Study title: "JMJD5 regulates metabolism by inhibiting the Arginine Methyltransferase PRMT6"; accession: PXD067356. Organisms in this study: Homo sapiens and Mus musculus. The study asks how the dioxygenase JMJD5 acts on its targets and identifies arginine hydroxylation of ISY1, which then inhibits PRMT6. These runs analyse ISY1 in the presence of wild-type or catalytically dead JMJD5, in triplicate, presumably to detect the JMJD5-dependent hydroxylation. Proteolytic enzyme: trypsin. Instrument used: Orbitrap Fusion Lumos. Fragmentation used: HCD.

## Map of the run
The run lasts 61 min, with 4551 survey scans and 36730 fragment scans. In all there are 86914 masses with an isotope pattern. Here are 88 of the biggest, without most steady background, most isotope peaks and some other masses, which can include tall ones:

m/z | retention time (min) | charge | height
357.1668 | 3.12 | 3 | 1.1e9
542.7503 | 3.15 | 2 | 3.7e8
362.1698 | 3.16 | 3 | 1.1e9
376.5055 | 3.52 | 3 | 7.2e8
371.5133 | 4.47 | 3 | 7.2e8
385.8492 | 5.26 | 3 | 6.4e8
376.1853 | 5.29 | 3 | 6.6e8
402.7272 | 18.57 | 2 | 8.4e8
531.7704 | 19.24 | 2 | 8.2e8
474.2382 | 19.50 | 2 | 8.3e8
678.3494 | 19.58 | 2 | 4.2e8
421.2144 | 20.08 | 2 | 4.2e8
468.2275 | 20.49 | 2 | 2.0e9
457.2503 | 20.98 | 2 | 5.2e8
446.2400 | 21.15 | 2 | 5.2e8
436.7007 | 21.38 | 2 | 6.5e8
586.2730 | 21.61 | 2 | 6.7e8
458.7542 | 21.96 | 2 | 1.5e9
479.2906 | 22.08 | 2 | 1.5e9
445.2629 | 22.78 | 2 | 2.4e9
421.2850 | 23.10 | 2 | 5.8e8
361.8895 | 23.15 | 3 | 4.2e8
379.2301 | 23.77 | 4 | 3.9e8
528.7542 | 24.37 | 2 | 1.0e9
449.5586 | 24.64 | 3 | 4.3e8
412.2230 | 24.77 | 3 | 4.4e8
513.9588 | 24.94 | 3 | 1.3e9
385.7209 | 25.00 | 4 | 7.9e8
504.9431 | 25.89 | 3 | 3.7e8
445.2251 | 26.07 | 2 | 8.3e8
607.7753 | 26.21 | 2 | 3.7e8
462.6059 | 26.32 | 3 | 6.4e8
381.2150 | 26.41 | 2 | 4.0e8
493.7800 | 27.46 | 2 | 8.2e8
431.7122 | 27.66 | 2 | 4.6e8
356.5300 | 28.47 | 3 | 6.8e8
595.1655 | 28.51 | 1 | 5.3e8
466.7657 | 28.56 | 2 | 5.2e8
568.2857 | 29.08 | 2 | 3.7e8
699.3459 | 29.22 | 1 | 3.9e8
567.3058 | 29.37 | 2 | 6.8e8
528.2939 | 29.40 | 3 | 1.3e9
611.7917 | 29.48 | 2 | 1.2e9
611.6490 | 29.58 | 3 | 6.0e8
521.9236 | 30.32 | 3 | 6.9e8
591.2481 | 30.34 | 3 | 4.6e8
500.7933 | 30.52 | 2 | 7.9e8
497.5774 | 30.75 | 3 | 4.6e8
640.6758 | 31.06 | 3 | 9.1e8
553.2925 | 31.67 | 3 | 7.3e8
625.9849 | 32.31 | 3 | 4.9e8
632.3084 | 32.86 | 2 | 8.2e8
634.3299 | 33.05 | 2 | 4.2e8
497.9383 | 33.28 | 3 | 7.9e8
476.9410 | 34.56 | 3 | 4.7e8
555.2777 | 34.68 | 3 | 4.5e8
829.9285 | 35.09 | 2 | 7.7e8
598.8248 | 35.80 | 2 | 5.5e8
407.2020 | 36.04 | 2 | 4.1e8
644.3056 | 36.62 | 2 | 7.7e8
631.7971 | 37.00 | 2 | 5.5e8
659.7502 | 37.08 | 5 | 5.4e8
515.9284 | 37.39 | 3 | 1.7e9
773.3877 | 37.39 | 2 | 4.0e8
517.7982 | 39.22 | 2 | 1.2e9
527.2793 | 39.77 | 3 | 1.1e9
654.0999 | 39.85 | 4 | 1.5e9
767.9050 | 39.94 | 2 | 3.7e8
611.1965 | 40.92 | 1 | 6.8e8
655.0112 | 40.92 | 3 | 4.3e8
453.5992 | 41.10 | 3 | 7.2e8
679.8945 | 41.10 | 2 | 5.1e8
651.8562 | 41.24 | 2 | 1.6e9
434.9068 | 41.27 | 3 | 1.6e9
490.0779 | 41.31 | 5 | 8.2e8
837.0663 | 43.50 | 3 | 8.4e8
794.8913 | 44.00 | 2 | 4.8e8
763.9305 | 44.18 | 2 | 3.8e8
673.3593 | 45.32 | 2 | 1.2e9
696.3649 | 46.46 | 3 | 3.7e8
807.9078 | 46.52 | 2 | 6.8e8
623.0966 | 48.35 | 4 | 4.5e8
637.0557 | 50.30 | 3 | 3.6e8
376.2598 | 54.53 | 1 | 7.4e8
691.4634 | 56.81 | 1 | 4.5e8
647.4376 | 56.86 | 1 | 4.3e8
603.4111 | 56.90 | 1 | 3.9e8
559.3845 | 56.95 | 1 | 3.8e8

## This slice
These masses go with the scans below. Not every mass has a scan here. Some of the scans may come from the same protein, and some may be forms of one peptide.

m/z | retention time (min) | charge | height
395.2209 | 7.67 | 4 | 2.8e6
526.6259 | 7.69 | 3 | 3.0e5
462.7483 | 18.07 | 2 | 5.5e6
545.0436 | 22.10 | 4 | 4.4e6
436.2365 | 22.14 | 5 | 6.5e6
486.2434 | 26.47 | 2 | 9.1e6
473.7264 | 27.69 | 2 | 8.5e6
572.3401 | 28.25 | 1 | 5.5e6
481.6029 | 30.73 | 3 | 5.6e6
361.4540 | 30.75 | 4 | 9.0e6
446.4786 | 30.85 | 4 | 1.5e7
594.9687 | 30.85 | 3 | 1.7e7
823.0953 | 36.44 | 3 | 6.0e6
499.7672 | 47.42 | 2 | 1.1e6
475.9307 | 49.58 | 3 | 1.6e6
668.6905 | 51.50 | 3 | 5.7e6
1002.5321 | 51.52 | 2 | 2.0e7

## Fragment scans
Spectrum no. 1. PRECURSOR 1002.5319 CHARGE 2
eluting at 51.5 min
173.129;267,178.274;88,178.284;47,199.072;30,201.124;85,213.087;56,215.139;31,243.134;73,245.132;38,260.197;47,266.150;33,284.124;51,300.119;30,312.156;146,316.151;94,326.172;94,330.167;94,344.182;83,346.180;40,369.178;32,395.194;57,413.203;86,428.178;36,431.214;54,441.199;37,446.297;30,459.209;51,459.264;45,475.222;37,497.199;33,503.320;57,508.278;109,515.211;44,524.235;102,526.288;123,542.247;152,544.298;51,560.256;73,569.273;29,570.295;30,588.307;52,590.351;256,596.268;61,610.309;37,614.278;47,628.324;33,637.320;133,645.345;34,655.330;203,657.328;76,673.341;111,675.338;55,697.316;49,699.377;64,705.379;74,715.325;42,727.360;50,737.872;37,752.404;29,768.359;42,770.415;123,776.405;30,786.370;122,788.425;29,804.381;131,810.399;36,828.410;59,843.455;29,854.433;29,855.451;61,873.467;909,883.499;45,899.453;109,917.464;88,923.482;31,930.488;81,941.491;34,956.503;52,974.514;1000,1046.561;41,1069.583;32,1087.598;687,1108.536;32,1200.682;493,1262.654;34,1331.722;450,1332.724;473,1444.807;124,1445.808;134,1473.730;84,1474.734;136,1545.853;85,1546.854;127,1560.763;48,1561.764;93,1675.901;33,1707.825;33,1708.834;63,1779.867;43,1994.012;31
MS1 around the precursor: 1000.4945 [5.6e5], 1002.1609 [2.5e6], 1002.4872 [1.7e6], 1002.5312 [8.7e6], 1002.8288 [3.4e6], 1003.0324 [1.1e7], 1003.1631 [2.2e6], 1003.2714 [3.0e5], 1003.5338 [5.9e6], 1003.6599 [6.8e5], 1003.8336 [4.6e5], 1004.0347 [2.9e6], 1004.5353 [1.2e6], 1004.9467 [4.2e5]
Hits: {"ESLETLMLITPADSGSVLK": "99%"}
From: Band 4.1-like protein 5 (EPB41L5, Q9HCM4)
Fragment matches: internal SL-CO (173.129) | b2-H2O (199.072) | internal SL (201.124) | internal TL (215.139) | internal LE (243.134) | internal LM (245.132) | y2 (260.197) | internal PAD (284.124) | b3-H2O (312.156) | internal LET-H2O (326.172) | b3 (330.167) | internal LET (344.182) | internal TLM (346.180) | internal PADSG (428.178) | a4 (431.214) | b4-H2O (441.199) | y4 (446.297) | b4 (459.209) | internal TLML (459.264) | internal ETLM (475.222) | y5 (503.320) | internal PADSGS (515.211) | b5-H2O (542.247) | y11^2 (544.298) | b5 (560.256) | y6 (590.351) | a6 (645.345) | b6-H2O (655.330) | b6 (673.341) | y7 (705.379) | b7-H2O (786.370) | b7 (804.381) | y9-H2O (855.451) | y9 (873.467) | b8-H2O (899.453) | b8 (917.464) | y10-H2O (956.503) | y10 (974.514) | y11-H2O (1069.583) | y11 (1087.598) | y12 (1200.682) | y13 (1331.722) | y13 iso1 (1332.724) | y14 (1444.807) | y14 iso1 (1445.808) | y15 (1545.853) | y15 iso1 (1546.854)

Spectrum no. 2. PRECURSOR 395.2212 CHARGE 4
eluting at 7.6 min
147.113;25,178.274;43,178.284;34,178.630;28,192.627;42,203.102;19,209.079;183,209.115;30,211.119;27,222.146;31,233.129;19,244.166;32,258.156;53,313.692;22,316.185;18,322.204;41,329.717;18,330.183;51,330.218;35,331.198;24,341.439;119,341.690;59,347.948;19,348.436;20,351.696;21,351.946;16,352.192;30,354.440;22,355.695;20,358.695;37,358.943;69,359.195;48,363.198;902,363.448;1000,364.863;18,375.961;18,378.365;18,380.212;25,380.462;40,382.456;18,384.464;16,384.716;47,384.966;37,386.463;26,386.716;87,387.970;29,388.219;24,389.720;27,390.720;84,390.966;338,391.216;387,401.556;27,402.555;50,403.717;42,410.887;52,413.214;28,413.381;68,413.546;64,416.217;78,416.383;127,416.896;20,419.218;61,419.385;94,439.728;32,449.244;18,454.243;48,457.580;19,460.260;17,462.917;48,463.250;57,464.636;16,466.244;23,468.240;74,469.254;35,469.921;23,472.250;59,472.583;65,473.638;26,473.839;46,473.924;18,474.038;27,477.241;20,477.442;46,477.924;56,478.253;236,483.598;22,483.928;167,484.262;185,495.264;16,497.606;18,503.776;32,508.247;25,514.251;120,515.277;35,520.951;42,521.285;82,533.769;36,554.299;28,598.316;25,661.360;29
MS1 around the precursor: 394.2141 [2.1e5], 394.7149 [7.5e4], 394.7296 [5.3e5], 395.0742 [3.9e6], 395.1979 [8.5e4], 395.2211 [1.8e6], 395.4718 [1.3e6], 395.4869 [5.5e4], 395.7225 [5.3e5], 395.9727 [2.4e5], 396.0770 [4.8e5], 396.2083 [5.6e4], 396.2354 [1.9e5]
Hits: {"ARRSTSFERRPSK": "90%"}
From: Band 4.1-like protein 5 (EPB41L5, Q9HCM4)
Fragment matches: y1 (147.113) | b3^2 (192.627) | b2-NH3 (211.119) | y5-NH3^2 (313.692) | y5^2 (322.204) | b6^2 (330.183) | y3 (331.198) | prec-H2O^4 (390.720) | prec-NH3^4 (390.966) | prec-NH3^4 iso1 (391.216) | b7^2 (403.717) | y7^2 (460.260) | b8^2 (468.240) | b12^3 (477.924) | y8-NH3^2 (495.264) | y8^2 (503.776) | y9^2 (554.299)

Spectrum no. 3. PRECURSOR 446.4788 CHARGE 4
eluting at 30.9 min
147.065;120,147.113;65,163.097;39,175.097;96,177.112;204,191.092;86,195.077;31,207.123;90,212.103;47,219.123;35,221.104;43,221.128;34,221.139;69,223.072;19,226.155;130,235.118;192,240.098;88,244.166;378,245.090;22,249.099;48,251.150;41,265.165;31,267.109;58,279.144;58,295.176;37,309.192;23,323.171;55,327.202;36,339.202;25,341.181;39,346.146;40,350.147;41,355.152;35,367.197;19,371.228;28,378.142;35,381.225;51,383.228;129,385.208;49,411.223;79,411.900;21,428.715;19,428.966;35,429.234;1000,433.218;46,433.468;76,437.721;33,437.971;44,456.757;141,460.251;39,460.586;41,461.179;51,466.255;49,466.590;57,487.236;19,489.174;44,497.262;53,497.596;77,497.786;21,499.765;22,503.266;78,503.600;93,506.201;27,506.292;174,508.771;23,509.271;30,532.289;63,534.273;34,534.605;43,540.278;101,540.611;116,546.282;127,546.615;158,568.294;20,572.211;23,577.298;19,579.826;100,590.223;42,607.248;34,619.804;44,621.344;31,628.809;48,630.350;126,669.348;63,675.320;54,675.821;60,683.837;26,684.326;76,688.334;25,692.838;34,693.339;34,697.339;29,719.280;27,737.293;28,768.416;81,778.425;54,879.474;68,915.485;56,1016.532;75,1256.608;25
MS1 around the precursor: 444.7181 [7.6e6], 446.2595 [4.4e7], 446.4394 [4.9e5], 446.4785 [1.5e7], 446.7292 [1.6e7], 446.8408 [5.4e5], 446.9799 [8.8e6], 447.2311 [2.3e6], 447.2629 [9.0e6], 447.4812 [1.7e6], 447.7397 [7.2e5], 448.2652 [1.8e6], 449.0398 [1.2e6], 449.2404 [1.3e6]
Hits: {"EQEHTFVFRLDHPK": "99%"}
From: Band 4.1-like protein 5 (EPB41L5, Q9HCM4)
Fragment matches: y1 (147.113) | y2-H2O (226.155) | b2-H2O (240.098) | y2 (244.166) | internal DHP (350.147) | y3 (381.225) | y7^2 (456.757) | y11^3 (466.255) | y11^3 iso1 (466.590) | b4-H2O (506.201) | y8^2 (506.292) | y12^3 (509.271) | internal FRLD (532.289) | y9^2 (579.826) | b5-H2O (607.248) | y10-H2O^2 (621.344) | y10^2 (630.350) | b11-H2O^2 (692.838) | b11-H2O^2 iso1 (693.339)

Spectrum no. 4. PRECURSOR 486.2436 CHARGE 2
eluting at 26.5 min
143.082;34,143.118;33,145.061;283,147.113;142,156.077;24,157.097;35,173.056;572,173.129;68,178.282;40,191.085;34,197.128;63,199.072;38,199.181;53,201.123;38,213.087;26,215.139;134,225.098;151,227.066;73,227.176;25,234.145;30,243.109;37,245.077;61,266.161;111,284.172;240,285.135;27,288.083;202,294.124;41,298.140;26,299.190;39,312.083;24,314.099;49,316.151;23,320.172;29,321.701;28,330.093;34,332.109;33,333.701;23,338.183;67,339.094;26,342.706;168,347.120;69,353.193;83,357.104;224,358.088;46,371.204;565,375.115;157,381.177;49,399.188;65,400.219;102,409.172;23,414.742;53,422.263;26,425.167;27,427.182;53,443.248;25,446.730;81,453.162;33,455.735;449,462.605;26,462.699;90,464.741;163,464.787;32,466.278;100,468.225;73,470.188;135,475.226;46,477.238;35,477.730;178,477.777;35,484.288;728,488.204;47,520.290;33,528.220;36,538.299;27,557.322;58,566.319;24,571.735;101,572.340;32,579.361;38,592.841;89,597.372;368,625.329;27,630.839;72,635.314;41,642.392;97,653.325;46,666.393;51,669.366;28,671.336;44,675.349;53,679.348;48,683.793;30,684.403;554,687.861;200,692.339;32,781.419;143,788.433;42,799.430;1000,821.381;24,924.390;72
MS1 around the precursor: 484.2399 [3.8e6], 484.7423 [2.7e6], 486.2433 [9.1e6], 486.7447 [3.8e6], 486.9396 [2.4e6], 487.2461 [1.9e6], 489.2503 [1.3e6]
Hits: {"(+43.01)-EDSLLSHK": "90%"}
From: Band 4.1-like protein 5 (EPB41L5, Q9HCM4)
Fragment matches: a1 (145.061) | y1 (147.113) | b1 (173.056) | internal SL-CO (173.129) | internal LL-CO (199.181) | internal SL (201.123) | internal SH (225.098) | internal LL (227.176) | y2-H2O (266.161) | y2 (284.172) | b2 (288.083) | internal DSL-H2O (298.140) | y5^2 (299.190) | internal DSL (316.151) | internal LSH-H2O (320.172) | y6-H2O^2 (333.701) | internal LSH (338.183) | y6^2 (342.706) | a3 (347.120) | y3-H2O (353.193) | b3-H2O (357.104) | y3 (371.204) | b3 (375.115) | y7^2 (400.219) | y4-H2O (466.278) | b4-H2O (470.188) | prec-H2O^2 (477.238) | prec-NH3^2 (477.730) | y4 (484.288) | b4 (488.204) | y5-H2O (579.361) | y5 (597.372) | y6-H2O (666.393) | y6 (684.403) | y7-H2O (781.419) | y7 (799.430)

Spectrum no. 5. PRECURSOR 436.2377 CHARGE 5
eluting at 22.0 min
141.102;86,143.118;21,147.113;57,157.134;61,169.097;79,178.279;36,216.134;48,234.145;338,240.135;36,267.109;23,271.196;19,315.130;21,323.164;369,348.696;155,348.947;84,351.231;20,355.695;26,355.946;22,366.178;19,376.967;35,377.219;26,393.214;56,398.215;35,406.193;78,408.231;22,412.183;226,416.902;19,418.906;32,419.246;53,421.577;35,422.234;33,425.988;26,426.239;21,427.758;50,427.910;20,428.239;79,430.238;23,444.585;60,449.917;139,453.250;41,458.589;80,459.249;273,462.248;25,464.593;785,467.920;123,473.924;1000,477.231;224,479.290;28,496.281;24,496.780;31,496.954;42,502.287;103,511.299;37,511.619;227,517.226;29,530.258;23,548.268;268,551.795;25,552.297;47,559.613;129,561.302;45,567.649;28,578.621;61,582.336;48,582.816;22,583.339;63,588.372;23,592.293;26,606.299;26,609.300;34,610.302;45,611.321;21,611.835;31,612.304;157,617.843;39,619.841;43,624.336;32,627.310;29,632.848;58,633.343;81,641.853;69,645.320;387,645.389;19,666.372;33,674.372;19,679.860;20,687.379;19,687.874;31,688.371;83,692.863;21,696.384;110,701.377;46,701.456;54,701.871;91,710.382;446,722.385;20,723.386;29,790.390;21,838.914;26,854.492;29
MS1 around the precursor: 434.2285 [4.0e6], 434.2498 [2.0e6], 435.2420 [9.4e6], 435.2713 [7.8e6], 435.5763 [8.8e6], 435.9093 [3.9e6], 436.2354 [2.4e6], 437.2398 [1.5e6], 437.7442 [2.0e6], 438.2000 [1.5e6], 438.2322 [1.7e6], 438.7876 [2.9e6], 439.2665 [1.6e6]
Hits: {"ERLREAQRAATHIPAAGDSK": "90%"}
From: Band 4.1-like protein 5 (EPB41L5, Q9HCM4)
Fragment matches: internal PA-CO (141.102) | y1 (147.113) | internal PA (169.097) | y2-H2O (216.134) | y2 (234.145) | internal PAA (240.135) | internal AAGD (315.130) | y7^2 (323.164) | y4 (406.193) | internal PAAGD (412.183) | b11^3 (428.239) | b12^3 (473.924) | y5 (477.231) | b13^3 (511.619) | y6-H2O (530.258) | y6 (548.268) | b15^3 (567.649) | b10-NH3^2 (582.816) | y7-H2O (627.310) | b11-H2O^2 (632.848) | b11-NH3^2 (633.343) | b11^2 (641.853) | y7 (645.320) | b5-H2O (666.372) | b12-H2O^2 (701.377) | b12-NH3^2 (701.871) | b12^2 (710.382)
Probable second peptide in the scan: ALEHSALAINHK (3+, m/z 435.24): y3 (398.215) | y4 (511.299) | y5 (582.336) | b6 (609.300) | b7 (722.385)

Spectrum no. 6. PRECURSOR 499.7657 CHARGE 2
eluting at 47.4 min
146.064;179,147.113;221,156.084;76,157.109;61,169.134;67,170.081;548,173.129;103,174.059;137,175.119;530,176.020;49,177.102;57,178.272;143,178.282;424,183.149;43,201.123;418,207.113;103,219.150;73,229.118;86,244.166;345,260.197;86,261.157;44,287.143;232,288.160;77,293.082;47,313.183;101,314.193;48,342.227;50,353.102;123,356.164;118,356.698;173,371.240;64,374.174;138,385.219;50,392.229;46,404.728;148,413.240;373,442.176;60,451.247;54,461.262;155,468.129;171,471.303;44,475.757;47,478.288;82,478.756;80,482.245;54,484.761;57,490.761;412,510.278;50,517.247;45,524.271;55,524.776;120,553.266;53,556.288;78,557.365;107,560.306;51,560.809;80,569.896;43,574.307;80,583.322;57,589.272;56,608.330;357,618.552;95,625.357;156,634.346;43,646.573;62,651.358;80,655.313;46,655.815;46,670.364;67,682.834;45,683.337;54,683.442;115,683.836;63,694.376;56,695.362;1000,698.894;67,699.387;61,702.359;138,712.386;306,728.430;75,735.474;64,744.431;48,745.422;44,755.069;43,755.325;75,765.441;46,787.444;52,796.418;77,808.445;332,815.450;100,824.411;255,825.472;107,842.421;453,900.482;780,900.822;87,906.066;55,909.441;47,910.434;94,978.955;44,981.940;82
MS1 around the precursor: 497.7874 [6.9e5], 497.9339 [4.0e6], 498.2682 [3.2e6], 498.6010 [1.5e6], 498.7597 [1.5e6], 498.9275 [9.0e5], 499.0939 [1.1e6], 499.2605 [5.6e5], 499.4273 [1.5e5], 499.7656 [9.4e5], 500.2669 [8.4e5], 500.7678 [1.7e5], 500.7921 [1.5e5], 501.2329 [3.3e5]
Hits: {"(+42.01)-MLSFFRR": "99%"}
From: Band 4.1-like protein 5 (EPB41L5, Q9HCM4)
Fragment matches: a1 (146.064) | y1-H2O (157.109) | internal LS-CO (173.129) | b1 (174.059) | y1 (175.119) | internal LS (201.123) | b2 (287.143) | y4^2 (313.183) | y2-NH3 (314.193) | b3-H2O (356.164) | y5^2 (356.698) | b3 (374.174) | y6-NH3^2 (404.728) | y6^2 (413.240) | internal FFR (451.247) | y3-NH3 (461.262) | y3 (478.288) | prec-H2O^2 (490.761) | y4-NH3 (608.330) | y4 (625.357) | y5-H2O (694.376) | y5-NH3 (695.362) | y5 (712.386) | a6 (796.418) | y6-NH3 (808.445) | b6 (824.411) | y6 (825.472)

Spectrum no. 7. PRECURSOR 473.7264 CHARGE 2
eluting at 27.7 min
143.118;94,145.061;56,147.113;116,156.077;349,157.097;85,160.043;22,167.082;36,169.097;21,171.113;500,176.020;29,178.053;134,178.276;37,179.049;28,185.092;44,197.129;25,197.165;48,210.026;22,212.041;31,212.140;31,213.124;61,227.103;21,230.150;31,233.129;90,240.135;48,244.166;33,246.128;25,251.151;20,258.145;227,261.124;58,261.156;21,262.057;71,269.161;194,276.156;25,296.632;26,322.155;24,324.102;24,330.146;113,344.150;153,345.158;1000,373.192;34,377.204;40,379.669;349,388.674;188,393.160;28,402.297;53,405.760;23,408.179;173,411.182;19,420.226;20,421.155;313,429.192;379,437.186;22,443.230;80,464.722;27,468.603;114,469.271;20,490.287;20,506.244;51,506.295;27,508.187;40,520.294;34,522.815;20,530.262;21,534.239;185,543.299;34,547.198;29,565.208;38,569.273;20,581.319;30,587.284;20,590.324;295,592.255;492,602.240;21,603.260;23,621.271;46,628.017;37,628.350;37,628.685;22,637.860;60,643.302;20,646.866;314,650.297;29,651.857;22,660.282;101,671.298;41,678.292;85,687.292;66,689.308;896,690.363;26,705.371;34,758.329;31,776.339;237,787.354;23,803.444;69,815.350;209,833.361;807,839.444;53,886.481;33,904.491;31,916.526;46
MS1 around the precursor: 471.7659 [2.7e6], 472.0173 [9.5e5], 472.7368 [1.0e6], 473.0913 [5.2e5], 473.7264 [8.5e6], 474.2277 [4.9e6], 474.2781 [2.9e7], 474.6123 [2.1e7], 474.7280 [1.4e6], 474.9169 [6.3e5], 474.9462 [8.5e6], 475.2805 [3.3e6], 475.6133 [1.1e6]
Hits: {"IGSPYC(+57.02)LH": "99%"}
From: Band 4.1-like protein 5 (EPB41L5, Q9HCM4)
Fragment matches: a2 (143.118) | internal GS (145.061) | y1 (156.077) | internal SP-CO (157.097) | internal SP-H2O (167.082) | b2 (171.113) | internal SP (185.092) | a3 (230.150) | internal PY-CO (233.129) | b3-H2O (240.135) | y2-H2O (251.151) | b3 (258.145) | internal PY (261.124) | y2 (269.161) | y4^2 (296.632) | internal YC(+57.02) (324.102) | y5^2 (345.158) | y6-H2O^2 (379.669) | y6^2 (388.674) | y7-H2O^2 (408.179) | y3-H2O (411.182) | internal PYC(+57.02) (421.155) | y3 (429.192) | internal YC(+57.02)L (437.186) | prec-H2O^2 (464.722) | internal SPYC(+57.02) (508.187) | internal PYC(+57.02)L (534.239) | y4 (592.255) | a6 (650.297) | b6-H2O (660.282) | b6 (678.292) | y5 (689.308) | y6-H2O (758.329) | y6 (776.339) | y7-H2O (815.350) | y7 (833.361)

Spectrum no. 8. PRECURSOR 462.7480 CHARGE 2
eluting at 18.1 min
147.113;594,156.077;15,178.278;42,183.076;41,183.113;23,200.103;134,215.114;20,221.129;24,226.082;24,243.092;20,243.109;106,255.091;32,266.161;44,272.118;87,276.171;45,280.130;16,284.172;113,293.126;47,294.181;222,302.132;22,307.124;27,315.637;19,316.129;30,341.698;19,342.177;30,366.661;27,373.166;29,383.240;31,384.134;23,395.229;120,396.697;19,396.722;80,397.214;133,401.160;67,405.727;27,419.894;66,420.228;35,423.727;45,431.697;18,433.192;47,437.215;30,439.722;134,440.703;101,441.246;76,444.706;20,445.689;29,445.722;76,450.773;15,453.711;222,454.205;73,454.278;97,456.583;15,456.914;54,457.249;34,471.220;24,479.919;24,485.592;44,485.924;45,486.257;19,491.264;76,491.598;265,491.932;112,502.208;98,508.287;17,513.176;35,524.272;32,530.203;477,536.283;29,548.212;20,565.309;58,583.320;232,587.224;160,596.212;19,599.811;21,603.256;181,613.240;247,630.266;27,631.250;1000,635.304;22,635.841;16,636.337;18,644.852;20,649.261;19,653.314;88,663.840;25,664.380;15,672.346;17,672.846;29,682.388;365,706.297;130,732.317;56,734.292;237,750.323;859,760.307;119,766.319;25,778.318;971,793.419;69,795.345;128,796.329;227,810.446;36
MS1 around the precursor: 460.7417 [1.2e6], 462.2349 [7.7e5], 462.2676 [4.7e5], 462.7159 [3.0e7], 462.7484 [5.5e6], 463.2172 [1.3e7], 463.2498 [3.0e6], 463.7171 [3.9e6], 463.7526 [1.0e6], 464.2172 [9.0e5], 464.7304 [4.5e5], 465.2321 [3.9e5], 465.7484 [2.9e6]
Hits: {"(+43.01)-AQVEAVHK": "85%", "none of these": "15%"}
From: Band 4.1-like protein 5 (EPB41L5, Q9HCM4)
Fragment matches: y1 (147.113) | a2 (215.114) | b2-NH3 (226.082) | b2 (243.109) | y2-H2O (266.161) | y2 (284.172) | y6^2 (341.698) | b3 (342.177) | y3 (383.240) | y7-H2O^2 (396.722) | y7-NH3^2 (397.214) | y7^2 (405.727) | internal EAVH (437.215) | y4 (454.278) | b4 (471.220) | y5-H2O (565.309) | y5 (583.320) | y6-H2O (664.380) | y6 (682.388) | y7-NH3 (793.419) | y7 (810.446)

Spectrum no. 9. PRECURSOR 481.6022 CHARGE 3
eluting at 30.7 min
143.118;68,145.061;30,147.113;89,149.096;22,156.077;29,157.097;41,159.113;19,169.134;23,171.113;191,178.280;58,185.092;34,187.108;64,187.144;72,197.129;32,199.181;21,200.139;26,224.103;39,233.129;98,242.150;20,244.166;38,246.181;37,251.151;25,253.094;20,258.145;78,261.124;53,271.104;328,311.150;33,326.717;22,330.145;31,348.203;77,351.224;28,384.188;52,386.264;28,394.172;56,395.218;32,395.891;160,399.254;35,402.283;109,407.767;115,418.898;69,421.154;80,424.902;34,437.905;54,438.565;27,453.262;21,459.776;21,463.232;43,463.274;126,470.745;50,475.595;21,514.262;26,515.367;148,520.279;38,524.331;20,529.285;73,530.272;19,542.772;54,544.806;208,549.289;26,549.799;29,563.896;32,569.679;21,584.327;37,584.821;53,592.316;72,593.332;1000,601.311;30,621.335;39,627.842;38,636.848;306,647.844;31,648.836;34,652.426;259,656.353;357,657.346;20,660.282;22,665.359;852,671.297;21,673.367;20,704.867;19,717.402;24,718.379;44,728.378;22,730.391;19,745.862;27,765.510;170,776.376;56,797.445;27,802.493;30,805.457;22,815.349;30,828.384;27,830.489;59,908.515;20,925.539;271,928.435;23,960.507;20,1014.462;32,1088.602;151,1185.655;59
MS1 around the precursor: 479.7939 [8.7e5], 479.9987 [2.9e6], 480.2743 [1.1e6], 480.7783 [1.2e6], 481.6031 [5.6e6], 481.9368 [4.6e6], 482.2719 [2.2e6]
Compared with scan 7, this peptide measures about 496.35 Da heavier. Recurring here: scan 7's b2 and b3. Shifted by that mass, divided by the ion's charge: that scan's y1 to 652.426 (y5 here), y2 to 765.510 (y6 here), y3 to 925.539 (y7 here), y4 to 1088.602 (y8 here), y4^2 to 544.806 (y8^2 here).
Hits: {"IGSPYC(+57.02)LHLRVK": "99%"}
From: Band 4.1-like protein 5 (EPB41L5, Q9HCM4)
Fragment matches: a2 (143.118) | internal GS (145.061) | y1 (147.113) | internal SP-CO (157.097) | b2 (171.113) | internal SP (185.092) | internal PY-CO (233.129) | y2 (246.181) | internal LH (251.151) | b3 (258.145) | internal PY (261.124) | y5^2 (326.717) | y9^3 (395.891) | y3 (402.283) | internal PYC(+57.02) (421.154) | y10^3 (424.902) | y7^2 (463.274) | prec-H2O^3 (475.595) | y4 (515.367) | y8^2 (544.806) | y9-NH3^2 (584.821) | y9^2 (593.332) | y10-H2O^2 (627.842) | y10^2 (636.848) | y5 (652.426) | y11-H2O^2 (656.353) | b6-H2O (660.282) | y11^2 (665.359) | internal PYC(+57.02)LH (671.297) | y6 (765.510) | y7-NH3 (908.515) | y7 (925.539) | b8 (928.435) | y8 (1088.602) | y9 (1185.655)

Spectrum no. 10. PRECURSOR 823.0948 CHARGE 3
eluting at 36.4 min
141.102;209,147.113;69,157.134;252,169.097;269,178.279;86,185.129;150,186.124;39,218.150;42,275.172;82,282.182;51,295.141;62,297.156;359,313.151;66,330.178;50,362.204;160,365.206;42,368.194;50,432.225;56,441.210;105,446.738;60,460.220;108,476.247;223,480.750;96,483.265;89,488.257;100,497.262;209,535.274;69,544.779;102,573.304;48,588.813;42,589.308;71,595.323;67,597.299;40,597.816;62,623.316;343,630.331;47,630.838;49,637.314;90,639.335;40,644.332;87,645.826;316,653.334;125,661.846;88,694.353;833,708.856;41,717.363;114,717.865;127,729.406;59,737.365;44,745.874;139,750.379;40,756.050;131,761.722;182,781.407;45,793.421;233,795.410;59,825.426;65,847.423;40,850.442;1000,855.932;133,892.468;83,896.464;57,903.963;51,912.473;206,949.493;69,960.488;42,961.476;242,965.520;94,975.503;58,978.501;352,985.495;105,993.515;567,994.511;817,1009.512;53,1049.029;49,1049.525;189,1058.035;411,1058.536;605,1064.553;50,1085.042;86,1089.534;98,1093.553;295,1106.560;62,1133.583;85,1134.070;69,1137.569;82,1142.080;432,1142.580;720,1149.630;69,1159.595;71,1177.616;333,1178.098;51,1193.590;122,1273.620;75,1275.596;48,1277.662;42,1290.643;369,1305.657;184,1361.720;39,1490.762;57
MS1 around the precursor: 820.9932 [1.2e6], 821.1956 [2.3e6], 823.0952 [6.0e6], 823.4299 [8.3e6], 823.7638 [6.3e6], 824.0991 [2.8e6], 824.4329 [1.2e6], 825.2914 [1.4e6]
Hits: {"LAPAQYIRYTPSQQGVAFNSGAK": "99%"}
From: SNW domain-containing protein 1 (SNW1, Q13573)
Fragment matches: internal AP-CO (141.102) | y1 (147.113) | a2 (157.134) | internal AP (169.097) | b2 (185.129) | y2 (218.150) | y3 (275.172) | b3 (282.182) | internal PSQ-H2O (295.141) | internal PAQ (297.156) | internal PSQ (313.151) | y4 (362.204) | internal APAQ (368.194) | internal VAFN (432.225) | internal PSQQ (441.210) | internal PAQY (460.220) | y5 (476.247) | y10-H2O^2 (480.750) | y11-H2O^2 (544.779) | internal PAQYI (573.304) | y12^2 (597.299) | y6 (623.316) | y13-NH3^2 (637.314) | y13^2 (645.826) | y7 (694.353) | internal PAQYIR (729.406) | y21^3 (761.722) | y8 (793.421) | y16-NH3^2 (847.423) | y9 (850.442) | y16^2 (855.932) | y17-NH3^2 (903.963) | y17^2 (912.473) | y10-H2O (960.488) | y10-NH3 (961.476) | y10 (978.501) | y18-NH3^2 (985.495) | y19-H2O^2 (1049.029) | y19-NH3^2 (1049.525) | y19^2 (1058.035) | y19^2 iso1 (1058.536) | y20-NH3^2 (1085.042) | y11-NH3 (1089.534) | y20^2 (1093.553) | y11 (1106.560) | y21^2 (1142.080) | y21^2 iso1 (1142.580) | y12 (1193.590) | y13-NH3 (1273.620) | y13 (1290.643) | b12 (1361.720)

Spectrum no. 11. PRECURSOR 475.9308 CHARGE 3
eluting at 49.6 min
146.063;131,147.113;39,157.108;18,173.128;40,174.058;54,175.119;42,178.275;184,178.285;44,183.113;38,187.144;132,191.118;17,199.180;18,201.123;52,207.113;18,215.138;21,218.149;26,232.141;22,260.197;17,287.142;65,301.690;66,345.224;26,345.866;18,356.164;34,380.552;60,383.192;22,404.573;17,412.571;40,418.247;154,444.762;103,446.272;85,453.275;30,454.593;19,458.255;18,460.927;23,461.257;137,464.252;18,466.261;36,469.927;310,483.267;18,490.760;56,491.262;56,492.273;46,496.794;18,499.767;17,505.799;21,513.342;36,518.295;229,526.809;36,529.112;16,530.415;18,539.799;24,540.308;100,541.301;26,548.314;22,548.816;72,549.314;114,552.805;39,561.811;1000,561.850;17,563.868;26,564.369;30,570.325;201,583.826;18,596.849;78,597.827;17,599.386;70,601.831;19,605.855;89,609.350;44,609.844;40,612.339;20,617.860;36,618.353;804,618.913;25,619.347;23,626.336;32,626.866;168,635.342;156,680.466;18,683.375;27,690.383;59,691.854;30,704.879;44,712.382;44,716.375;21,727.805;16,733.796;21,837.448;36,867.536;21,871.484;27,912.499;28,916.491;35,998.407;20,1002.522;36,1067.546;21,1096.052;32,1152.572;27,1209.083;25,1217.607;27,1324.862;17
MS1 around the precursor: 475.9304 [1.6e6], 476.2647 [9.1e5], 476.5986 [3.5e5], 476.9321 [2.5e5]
Against scan 6, the neutral mass is about 427.25 Da heavier. The peaks in common include scan 6's b1, b2 and y1. Moved by the same mass, divided by the ion's charge: scan 6's y4^2 to 526.809 (y8^2 here), y5^2 to 570.325 (y9^2 here), y6^2 to 626.866 (y10^2 here).
Hits: {"(+42.01)-MLSFFRRTLGR": "99%"}
From: Band 4.1-like protein 5 (EPB41L5, Q9HCM4)
Fragment matches: a1 (146.063) | y1-H2O (157.108) | internal LS-CO (173.128) | b1 (174.058) | y1 (175.119) | internal LS-H2O (183.113) | internal TL-CO (187.144) | internal LS (201.123) | internal TL (215.138) | y2 (232.141) | b2 (287.142) | y5^2 (301.690) | y3 (345.224) | b3-H2O (356.164) | y9^3 (380.552) | y10^3 (418.247) | y7-NH3^2 (444.762) | y4 (446.272) | y7^2 (453.275) | prec-H2O^3 (469.927) | b7^2 (490.760) | b7^2 iso1 (491.262) | y8-NH3^2 (518.295) | y8^2 (526.809) | y9-NH3^2 (561.811) | y9^2 (570.325) | b9^2 (597.827) | y10-H2O^2 (617.860) | y10-NH3^2 (618.353) | b10^2 (626.336) | y10^2 (626.866)

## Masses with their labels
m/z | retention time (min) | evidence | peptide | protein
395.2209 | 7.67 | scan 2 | ARRSTSFERRPSK | EPB41L5
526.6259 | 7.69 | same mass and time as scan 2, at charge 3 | ARRSTSFERRPSK | EPB41L5
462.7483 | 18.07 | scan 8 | (+43.01)-AQVEAVHK | EPB41L5
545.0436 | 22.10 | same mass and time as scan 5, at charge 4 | ERLREAQRAATHIPAAGDSK | EPB41L5
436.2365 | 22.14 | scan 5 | ERLREAQRAATHIPAAGDSK | EPB41L5
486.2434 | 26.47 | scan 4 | (+43.01)-EDSLLSHK | EPB41L5
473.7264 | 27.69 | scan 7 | IGSPYC(+57.02)LH | EPB41L5
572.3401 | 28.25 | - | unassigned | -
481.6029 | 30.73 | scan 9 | IGSPYC(+57.02)LHLRVK | EPB41L5
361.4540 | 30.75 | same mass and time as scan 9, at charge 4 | IGSPYC(+57.02)LHLRVK | EPB41L5
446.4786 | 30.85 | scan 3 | EQEHTFVFRLDHPK | EPB41L5
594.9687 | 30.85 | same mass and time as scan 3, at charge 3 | EQEHTFVFRLDHPK | EPB41L5
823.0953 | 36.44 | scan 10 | LAPAQYIRYTPSQQGVAFNSGAK | SNW1
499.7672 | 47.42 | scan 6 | (+42.01)-MLSFFRR | EPB41L5
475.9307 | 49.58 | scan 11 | (+42.01)-MLSFFRRTLGR | EPB41L5
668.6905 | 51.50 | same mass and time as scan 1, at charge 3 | ESLETLMLITPADSGSVLK | EPB41L5
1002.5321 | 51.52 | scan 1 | ESLETLMLITPADSGSVLK | EPB41L5

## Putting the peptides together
- Scans 1, 2, 3, 4, 5, 6, 7, 8, 9 and 11: 10 peptides of Band 4.1-like protein 5 (EPB41L5, Q9HCM4). These scans cover residues 1-11, 21-40, 110-121, 294-307, 361-373, 569-576, 580-587 and 611-629 of its 733 residues.